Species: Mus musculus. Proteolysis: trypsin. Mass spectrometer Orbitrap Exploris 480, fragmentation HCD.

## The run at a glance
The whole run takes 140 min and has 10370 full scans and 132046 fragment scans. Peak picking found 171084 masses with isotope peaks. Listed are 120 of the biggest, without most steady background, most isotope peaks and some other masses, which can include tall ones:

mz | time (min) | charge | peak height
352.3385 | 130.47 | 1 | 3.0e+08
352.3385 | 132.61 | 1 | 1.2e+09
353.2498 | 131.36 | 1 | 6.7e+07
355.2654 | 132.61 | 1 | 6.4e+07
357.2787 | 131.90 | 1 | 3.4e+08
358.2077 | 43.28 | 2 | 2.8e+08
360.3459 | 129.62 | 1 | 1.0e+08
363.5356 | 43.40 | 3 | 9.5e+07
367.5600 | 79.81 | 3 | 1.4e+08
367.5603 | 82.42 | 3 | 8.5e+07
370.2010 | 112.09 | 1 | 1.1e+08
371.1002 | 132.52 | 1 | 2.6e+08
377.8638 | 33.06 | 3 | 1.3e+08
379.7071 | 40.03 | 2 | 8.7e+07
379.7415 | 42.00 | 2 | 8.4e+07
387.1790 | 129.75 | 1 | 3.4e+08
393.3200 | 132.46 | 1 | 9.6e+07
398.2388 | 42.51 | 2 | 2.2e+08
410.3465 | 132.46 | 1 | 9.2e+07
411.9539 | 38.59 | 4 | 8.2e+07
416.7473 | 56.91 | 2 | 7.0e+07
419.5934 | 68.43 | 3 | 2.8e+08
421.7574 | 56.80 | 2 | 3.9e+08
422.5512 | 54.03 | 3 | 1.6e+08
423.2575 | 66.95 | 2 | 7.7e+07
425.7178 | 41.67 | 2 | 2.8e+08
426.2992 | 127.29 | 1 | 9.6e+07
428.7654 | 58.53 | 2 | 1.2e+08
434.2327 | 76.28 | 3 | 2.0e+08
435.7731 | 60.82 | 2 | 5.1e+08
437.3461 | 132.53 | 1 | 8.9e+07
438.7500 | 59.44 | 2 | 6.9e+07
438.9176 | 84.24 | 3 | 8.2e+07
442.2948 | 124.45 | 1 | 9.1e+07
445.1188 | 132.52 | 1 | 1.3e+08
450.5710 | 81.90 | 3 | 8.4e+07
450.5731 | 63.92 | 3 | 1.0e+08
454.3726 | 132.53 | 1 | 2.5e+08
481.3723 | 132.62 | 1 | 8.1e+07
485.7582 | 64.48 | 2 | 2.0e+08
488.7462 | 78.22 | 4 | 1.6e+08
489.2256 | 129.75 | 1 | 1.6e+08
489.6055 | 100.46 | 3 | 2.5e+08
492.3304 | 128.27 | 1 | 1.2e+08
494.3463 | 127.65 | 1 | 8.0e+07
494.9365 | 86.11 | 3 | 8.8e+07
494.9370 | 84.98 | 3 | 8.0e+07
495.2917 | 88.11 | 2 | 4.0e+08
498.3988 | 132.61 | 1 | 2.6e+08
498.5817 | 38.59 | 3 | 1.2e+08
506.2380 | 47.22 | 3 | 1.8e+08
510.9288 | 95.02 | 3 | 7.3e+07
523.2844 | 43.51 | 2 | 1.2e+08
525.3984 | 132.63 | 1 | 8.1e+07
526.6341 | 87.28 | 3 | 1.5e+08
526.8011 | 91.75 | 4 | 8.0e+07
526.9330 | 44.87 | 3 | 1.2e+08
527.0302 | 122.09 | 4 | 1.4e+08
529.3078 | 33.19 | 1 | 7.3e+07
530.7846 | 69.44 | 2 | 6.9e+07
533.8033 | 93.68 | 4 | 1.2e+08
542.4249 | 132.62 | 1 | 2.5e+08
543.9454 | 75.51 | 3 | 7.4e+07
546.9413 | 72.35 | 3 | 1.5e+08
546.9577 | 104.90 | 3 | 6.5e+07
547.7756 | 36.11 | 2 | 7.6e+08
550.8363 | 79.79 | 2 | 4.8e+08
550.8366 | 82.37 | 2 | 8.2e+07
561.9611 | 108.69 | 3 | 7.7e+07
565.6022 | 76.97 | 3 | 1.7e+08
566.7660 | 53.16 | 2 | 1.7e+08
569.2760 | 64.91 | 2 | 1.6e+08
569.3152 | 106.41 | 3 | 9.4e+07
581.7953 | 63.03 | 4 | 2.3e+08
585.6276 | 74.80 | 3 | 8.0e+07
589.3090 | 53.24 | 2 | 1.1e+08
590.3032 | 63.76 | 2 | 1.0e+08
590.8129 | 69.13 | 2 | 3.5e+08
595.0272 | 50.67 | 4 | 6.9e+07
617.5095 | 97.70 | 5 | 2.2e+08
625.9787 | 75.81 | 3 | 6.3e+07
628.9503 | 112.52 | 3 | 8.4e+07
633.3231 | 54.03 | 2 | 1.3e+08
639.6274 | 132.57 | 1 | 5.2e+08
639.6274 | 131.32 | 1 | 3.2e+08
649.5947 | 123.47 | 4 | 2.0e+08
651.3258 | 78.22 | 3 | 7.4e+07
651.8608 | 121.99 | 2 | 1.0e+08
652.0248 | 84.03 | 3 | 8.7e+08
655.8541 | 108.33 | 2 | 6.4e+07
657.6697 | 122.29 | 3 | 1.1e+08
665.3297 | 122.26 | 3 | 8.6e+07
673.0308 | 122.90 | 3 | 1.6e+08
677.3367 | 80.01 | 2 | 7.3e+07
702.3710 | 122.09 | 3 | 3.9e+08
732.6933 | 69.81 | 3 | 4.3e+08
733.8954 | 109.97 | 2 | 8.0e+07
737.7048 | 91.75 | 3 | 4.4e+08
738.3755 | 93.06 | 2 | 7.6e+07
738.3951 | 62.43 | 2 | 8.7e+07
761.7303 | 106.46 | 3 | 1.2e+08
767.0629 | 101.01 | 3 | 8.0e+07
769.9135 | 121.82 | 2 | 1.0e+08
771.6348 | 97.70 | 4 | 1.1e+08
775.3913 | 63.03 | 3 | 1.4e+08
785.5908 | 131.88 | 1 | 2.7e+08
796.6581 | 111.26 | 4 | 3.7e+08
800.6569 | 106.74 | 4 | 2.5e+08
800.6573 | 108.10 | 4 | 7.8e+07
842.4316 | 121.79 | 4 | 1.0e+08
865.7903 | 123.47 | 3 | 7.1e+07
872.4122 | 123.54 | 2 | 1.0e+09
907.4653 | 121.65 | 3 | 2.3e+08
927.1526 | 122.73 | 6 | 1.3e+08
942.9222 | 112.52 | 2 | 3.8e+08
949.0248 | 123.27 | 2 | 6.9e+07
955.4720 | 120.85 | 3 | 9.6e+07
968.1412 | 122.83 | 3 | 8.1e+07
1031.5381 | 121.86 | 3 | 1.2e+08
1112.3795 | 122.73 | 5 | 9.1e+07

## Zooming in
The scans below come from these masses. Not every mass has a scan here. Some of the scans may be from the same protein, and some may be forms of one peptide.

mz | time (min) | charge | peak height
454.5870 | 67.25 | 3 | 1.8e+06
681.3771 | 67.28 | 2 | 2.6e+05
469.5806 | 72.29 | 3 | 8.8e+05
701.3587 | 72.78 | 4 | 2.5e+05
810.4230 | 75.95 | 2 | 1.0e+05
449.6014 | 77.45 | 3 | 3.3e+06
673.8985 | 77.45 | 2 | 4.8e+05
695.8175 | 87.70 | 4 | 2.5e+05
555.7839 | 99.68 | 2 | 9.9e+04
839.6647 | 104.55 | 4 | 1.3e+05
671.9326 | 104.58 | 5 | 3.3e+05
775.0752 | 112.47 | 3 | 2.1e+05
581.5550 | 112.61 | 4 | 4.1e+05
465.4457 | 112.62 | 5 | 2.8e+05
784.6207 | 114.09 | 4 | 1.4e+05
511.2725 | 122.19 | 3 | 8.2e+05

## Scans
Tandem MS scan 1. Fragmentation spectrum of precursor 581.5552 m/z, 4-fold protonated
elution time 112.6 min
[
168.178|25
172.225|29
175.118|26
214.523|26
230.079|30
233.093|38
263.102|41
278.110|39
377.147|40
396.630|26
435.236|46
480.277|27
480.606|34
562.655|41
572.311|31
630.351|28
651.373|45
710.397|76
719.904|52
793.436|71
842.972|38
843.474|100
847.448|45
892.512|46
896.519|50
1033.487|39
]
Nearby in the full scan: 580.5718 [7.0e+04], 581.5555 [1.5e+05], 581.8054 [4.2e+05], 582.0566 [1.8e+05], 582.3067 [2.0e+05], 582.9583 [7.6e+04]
Fragment annotation: {"175.118": "y1", "435.236": "y3", "710.397": "y5", "847.448": "y6", "651.373": "y10^2", "719.904": "y11^2", "480.277": "y11^3", "793.436": "y12^2", "842.972": "y13^2", "892.512": "y14^2", "278.110": "b2", "230.079": "internal ND", "263.102": "internal DF", "377.147": "internal NDF"}
Candidate sequences: {"YNDFVVFHEVLLHKFPYR": "high, 99%"}

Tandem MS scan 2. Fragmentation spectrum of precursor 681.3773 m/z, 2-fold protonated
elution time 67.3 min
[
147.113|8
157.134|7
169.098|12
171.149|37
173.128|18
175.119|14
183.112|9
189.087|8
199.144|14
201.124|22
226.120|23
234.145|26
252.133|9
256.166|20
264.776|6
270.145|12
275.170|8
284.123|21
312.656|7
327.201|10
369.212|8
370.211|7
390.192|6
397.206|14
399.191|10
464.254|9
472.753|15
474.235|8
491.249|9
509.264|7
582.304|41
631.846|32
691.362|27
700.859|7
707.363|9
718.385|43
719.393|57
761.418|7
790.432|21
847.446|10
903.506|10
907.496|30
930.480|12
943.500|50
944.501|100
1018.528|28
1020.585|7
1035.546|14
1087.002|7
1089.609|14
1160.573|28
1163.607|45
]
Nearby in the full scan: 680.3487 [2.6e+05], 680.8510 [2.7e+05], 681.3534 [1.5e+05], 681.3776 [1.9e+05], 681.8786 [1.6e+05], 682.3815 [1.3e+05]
Fragment annotation: {"147.113": "y1", "234.145": "y2", "464.254": "y4", "707.363": "y6", "907.496": "y8", "1035.546": "y9", "1163.607": "y11", "582.304": "y11^2", "631.846": "y12^2", "199.144": "b2", "256.166": "b3", "327.201": "b4", "1018.528": "y9-17", "509.264": "y9-18^2", "171.149": "a2", "474.235": "internal KDMV"}
Candidate sequences: {"VVGAQSLKDMVSK": "high, 99%"}

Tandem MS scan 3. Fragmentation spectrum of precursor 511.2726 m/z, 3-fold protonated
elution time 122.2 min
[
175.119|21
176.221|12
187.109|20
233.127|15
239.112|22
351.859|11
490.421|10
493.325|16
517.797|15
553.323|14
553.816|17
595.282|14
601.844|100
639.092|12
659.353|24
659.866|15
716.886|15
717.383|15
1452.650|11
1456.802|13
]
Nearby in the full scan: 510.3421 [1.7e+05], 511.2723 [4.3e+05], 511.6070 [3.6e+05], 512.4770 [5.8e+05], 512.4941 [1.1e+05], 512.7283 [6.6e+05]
Fragment annotation: {"175.119": "y1", "517.797": "y9^2", "553.323": "y10^2", "601.844": "y11^2", "659.353": "y12^2", "716.886": "y13^2", "187.109": "a2", "717.383": "y13^2+i"}
Candidate sequences: {"VDDPAGMLLAAFRR": "fairly high, 90%"}

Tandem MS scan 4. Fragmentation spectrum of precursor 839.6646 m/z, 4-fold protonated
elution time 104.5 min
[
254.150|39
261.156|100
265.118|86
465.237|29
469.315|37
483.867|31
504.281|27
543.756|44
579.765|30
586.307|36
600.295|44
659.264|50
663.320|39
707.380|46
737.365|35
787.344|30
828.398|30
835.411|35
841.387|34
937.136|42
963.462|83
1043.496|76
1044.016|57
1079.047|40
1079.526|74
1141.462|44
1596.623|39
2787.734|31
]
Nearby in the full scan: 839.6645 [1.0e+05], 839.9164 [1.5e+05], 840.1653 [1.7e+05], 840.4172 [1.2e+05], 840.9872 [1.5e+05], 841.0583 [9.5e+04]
Fragment annotation: {"261.156": "y2", "707.380": "y5", "1043.496": "y16^2", "1079.047": "y17^2", "659.264": "b5", "787.344": "b6", "543.756": "b9^2", "600.295": "b10^2", "504.281": "y4-17", "835.411": "parent-17^4"}
Candidate sequences: {"DREEEKGIELAYLQQLHSQHEDWFINK": "fairly high, 90%"}

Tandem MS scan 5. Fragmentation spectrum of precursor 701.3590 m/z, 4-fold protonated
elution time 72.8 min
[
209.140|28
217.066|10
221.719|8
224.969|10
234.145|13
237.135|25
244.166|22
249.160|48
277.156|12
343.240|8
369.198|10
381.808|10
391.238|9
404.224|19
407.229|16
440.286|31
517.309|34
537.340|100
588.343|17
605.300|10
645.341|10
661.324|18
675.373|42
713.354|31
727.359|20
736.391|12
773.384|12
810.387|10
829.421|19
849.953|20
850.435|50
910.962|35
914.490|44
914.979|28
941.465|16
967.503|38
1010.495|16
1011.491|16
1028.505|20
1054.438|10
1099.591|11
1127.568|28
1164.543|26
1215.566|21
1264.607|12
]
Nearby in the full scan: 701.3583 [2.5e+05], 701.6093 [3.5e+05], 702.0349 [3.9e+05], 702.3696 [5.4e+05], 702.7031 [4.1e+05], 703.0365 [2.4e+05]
Fragment annotation: {"244.166": "y2", "407.229": "y3", "736.391": "y6", "850.435": "y7", "661.324": "y12^2", "713.354": "b6", "941.465": "b8", "1028.505": "b9", "1127.568": "b10", "829.421": "y15-18^2", "1010.495": "b9-18", "1011.491": "b9-17"}
Candidate sequences: {"RLQDAELDSVPKEPSSTVNTEVYPK": "fairly high, 90%"}

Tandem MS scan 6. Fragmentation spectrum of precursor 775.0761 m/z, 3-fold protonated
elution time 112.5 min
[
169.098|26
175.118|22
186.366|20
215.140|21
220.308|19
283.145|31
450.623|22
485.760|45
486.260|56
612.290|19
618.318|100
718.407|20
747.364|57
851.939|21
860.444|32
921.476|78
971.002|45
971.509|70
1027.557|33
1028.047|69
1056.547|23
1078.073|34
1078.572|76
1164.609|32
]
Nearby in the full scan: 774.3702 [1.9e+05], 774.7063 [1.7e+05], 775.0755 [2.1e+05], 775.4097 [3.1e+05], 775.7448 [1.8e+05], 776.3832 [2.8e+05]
Fragment annotation: {"175.118": "y1", "618.318": "y6", "747.364": "y7", "860.444": "y8", "921.476": "y16^2", "971.002": "y17^2", "1027.557": "y18^2", "1078.073": "y19^2", "169.098": "b2", "1164.609": "b11", "215.140": "internal TL", "971.509": "y17^2+i", "1078.572": "y19^2+i"}
Candidate sequences: {"APTLVWRPGGELWIEPTSSAR": "fairly high, 90%"}

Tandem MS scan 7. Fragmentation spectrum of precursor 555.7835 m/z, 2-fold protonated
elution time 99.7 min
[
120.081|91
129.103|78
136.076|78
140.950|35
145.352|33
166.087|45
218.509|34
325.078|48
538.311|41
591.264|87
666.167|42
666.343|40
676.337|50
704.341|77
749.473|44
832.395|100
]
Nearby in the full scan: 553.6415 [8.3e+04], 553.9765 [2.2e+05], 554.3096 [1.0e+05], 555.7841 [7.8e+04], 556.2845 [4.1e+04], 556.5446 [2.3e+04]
Fragment annotation: {"166.087": "y1", "591.264": "b5", "704.341": "b6", "832.395": "b7", "120.081": "Imm-F"}
Candidate sequences: {"SRESMIQLF": "high, 99%"}

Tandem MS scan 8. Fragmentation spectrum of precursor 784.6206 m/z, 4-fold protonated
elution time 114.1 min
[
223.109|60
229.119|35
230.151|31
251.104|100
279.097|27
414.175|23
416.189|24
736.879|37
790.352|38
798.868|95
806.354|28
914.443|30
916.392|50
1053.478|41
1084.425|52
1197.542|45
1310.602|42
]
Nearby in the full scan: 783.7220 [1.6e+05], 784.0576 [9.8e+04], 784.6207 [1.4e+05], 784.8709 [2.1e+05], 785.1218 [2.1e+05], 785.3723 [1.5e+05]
Fragment annotation: {"414.175": "y5", "916.392": "y9", "798.868": "y15^2", "279.097": "b2", "1084.425": "b9", "1197.542": "b10", "1310.602": "b11", "790.352": "y15-17^2", "251.104": "a2", "230.151": "internal TK"}
Candidate sequences: {"DYFGAHTYELLTKPGEFIHTNWTGHGGS": "fairly high, 90%"}

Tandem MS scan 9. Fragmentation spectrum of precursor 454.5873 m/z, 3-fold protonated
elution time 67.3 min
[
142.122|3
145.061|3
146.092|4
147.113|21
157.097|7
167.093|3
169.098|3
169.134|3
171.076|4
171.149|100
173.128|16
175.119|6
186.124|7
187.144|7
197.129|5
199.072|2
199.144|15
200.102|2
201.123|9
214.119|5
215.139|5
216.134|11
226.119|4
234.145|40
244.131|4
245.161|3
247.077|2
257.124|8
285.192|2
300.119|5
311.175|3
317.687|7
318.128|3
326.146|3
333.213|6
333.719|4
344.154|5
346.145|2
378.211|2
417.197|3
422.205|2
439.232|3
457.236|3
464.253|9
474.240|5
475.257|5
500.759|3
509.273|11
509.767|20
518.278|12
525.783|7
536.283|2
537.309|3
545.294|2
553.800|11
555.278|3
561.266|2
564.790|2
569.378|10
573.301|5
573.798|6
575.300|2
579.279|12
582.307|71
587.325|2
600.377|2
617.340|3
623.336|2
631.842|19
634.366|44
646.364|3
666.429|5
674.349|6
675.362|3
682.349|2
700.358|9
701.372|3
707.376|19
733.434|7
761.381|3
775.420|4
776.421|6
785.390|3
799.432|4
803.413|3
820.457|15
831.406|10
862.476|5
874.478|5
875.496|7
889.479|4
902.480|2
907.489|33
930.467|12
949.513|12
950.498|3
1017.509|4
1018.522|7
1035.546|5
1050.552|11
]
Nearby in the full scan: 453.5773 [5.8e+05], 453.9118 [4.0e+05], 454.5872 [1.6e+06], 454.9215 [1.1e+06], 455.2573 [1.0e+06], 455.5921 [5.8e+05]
The same neutral mass as scan 2, in a different charge state and at about the same time. Recurring here: that scan's y1, y2, y4, y6, y8, y9, y11^2 and y12^2.
Fragment annotation: {"147.113": "y1", "234.145": "y2", "333.213": "y3", "464.253": "y4", "579.279": "y5", "707.376": "y6", "820.457": "y7", "907.489": "y8", "1035.546": "y9", "518.278": "y9^2", "553.800": "y10^2", "582.307": "y11^2", "631.842": "y12^2", "199.144": "b2", "216.134": "y2-18", "561.266": "y5-18", "889.479": "y8-18", "1018.522": "y9-17", "509.273": "y9-18^2", "509.767": "y9-17^2", "573.301": "y11-18^2", "573.798": "y11-17^2", "171.149": "a2", "157.097": "internal VG", "173.128": "internal SL-28", "200.102": "internal AQ", "201.123": "internal SL", "244.131": "internal KD", "257.124": "internal GAQ", "344.154": "internal GAQS", "346.145": "internal DMV", "474.240": "internal KDMV"}
Candidate sequences: {"VVGAQSLKDMVSK": "high, 99%"}
Likely also present: ITVTSEVPFSKR (3+, m/z 455.26): y1 175.119, b2 215.139, y5 634.366, y6 733.434, y7 862.476, y8 949.513, y9 1050.552

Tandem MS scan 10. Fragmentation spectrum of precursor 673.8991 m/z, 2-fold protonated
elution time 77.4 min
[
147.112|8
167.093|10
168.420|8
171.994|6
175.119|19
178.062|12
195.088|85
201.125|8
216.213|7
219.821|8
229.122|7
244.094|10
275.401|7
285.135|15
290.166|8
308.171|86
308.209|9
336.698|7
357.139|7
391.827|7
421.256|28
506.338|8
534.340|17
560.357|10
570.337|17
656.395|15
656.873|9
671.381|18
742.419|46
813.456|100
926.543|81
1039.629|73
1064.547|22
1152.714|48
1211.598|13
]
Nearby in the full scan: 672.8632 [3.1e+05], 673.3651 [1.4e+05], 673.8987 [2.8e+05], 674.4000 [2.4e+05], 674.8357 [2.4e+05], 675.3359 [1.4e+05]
Fragment annotation: {"175.119": "y1", "570.337": "y6", "671.381": "y7", "742.419": "y8", "813.456": "y9", "926.543": "y10", "1039.629": "y11", "1152.714": "y12", "195.088": "b2", "308.171": "b3", "421.256": "b4", "534.340": "b5", "167.093": "a2"}
Candidate sequences: {"GHLLLAATPGLAGR": "high, 99%"}

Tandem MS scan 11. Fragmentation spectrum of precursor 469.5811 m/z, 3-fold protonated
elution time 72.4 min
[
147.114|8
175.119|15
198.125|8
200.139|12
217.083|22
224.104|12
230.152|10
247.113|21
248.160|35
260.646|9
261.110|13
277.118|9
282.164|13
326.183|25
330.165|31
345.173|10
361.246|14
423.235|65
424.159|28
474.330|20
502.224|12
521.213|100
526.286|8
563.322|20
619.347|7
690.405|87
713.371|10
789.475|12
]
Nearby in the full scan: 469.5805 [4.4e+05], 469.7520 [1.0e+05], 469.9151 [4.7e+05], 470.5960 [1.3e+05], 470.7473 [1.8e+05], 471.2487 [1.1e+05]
Fragment annotation: no ion series assigned
Candidate sequences: unidentified

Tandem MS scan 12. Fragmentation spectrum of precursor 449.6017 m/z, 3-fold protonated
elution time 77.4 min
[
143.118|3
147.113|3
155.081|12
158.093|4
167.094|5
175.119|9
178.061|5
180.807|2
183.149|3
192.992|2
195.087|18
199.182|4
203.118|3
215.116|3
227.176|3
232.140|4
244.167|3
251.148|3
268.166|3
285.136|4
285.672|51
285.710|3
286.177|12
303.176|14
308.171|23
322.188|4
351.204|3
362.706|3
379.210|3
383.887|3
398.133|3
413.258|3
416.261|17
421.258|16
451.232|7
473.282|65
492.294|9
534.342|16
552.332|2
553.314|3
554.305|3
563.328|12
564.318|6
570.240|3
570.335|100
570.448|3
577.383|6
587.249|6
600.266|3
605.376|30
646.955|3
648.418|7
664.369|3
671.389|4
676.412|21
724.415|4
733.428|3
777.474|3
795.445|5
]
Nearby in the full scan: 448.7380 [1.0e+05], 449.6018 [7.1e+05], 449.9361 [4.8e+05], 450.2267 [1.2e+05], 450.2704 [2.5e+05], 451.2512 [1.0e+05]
The same neutral mass as scan 10, at another charge and at about the same time. Recurring here: scan 10's b2, b3, b4, b5, y1, y6 and y7.
Fragment annotation: {"175.119": "y1", "232.140": "y2", "303.176": "y3", "416.261": "y4", "473.282": "y5", "570.335": "y6", "285.672": "y6^2", "671.389": "y7", "195.087": "b2", "308.171": "b3", "421.258": "b4", "534.342": "b5", "605.376": "b6", "676.412": "b7", "158.093": "y1-17", "215.116": "y2-17", "553.314": "y6-17", "724.415": "y8-18", "362.706": "y8-18^2", "795.445": "y9-18", "167.094": "a2", "577.383": "a6", "648.418": "a7", "155.081": "internal PG", "199.182": "internal LL-28", "227.176": "internal LL", "251.148": "internal HL", "268.166": "internal PGL"}
Candidate sequences: {"GHLLLAATPGLAGR": "high, 99%"}

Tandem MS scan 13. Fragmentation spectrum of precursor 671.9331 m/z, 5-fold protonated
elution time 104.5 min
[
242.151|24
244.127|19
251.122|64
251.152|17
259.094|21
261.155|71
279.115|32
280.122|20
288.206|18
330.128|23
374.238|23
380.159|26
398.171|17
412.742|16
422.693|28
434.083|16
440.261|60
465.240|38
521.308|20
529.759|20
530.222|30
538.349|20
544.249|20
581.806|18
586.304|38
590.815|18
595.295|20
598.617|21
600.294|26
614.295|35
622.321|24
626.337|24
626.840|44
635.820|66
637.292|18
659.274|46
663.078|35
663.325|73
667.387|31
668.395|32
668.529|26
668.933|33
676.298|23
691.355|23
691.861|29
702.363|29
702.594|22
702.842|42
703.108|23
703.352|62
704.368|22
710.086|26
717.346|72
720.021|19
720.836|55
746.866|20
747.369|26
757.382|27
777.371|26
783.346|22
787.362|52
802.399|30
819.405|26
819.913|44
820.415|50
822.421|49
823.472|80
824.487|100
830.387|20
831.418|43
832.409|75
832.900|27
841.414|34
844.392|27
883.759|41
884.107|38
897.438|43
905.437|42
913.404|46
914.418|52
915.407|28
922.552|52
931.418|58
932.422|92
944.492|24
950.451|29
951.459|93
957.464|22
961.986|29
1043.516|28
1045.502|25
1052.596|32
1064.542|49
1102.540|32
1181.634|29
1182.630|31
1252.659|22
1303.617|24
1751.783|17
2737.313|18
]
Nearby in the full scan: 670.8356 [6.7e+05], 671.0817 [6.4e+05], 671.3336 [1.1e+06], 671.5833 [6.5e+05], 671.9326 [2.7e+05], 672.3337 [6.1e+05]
The same neutral mass as scan 4, at another charge and at about the same time. The peaks in common include scan 4's b5, b6, b10^2, y2 and y16^2.
Fragment annotation: {"261.155": "y2", "374.238": "y3", "521.308": "y4", "822.421": "y6", "951.459": "y7", "1303.617": "y10", "720.836": "y11^2", "777.371": "y12^2", "841.414": "y13^2", "905.437": "y14^2", "961.986": "y15^2", "1043.516": "y16^2", "757.382": "y18^3", "530.222": "b4", "659.274": "b5", "787.362": "b6", "844.392": "b7", "422.693": "b7^2", "957.464": "b8", "600.294": "b10^2", "635.820": "b11^2", "717.346": "b12^2", "802.399": "b20^3", "883.759": "b22^3", "244.127": "y2-17", "832.409": "y13-18^2", "832.900": "y13-17^2", "668.529": "parent-17^5"}
Candidate sequences: {"DREEEKGIELAYLQQLHSQHEDWFINK": "high, 99%"}

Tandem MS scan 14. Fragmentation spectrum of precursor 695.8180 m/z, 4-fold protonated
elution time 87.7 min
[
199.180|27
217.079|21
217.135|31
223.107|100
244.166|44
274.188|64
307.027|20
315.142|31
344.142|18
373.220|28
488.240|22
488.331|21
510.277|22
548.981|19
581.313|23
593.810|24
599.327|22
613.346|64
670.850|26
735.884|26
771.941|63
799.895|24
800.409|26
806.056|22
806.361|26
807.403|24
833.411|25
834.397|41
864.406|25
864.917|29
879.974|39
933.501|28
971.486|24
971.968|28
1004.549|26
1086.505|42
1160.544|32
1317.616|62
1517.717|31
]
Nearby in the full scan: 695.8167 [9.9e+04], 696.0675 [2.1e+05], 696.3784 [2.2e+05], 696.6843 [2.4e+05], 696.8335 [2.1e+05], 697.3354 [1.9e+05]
Fragment annotation: {"274.188": "y2", "613.346": "y10^2", "670.850": "y11^2", "799.895": "y13^2", "864.406": "y14^2", "971.486": "y16^2", "1086.505": "y18^2", "806.056": "y20^3", "223.107": "a2"}
Candidate sequences: {"SYNPFDDDVEEEDTRPAPWKDVR": "fairly high, 90%"}
Likely also present: ILDEVTVEEDSYLAHPTR (3+, m/z 696.35): y3 373.220, y4 510.277, y5 581.313, y11 1317.616

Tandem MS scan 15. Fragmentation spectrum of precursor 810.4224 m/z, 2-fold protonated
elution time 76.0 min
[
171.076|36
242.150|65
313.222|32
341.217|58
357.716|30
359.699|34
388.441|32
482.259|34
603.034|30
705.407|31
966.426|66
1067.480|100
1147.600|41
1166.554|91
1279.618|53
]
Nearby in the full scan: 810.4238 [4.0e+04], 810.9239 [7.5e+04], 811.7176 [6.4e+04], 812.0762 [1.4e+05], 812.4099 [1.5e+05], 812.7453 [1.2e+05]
Fragment annotation: {"966.426": "y8", "1067.480": "y9", "1166.554": "y10", "1279.618": "y11", "242.150": "b3", "341.217": "b4", "313.222": "a4"}
Candidate sequences: {"GIAVIVTGQGEQYER": "fairly high, 90%"}

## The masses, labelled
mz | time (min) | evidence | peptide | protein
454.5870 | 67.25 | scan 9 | VVGAQSLKDMVSK | Pgd
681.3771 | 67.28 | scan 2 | VVGAQSLKDMVSK | Pgd
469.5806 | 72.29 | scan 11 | no label | -
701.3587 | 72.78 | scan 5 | RLQDAELDSVPKEPSSTVNTEVYPK | Snap29
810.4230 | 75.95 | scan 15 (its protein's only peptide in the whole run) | GIAVIVTGQGEQYER | Spast (rests on one peptide)
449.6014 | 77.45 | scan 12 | GHLLLAATPGLAGR | Tapbp
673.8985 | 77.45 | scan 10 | GHLLLAATPGLAGR | Tapbp
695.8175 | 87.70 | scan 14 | SYNPFDDDVEEEDTRPAPWKDVR | Snap29
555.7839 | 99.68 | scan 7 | SRESMIQLF | Adss1 (or a close relative)
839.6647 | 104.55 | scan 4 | DREEEKGIELAYLQQLHSQHEDWFINK | Dguok
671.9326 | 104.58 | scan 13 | DREEEKGIELAYLQQLHSQHEDWFINK | Dguok
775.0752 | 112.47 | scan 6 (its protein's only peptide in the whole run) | APTLVWRPGGELWIEPTSSAR | Transmembrane protein C16orf54 homolog (Q8C708) (rests on one peptide)
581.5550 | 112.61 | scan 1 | YNDFVVFHEVLLHKFPYR | Snx8
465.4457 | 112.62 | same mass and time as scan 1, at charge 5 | YNDFVVFHEVLLHKFPYR | Snx8
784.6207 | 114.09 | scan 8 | DYFGAHTYELLTKPGEFIHTNWTGHGGS | Pgd
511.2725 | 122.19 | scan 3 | VDDPAGMLLAAFRR | Tapbp

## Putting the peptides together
- Scans 2, 8 and 9: 2 peptides of 6-phosphogluconate dehydrogenase, decarboxylating (Pgd, Q9DCD0). These scans cover residues 52-64 and 448-475 of its 483 residues.
- Scans 3, 10 and 12: 2 peptides of Tapasin (Tapbp, Q9R233). These scans cover residues 71-84 and 217-230 of its 465 residues.
- Scans 5 and 14: 2 peptides of Synaptosomal-associated protein 29 (Snap29, Q9ERB0). These scans cover residues 7-29 and 169-193 of its 260 residues.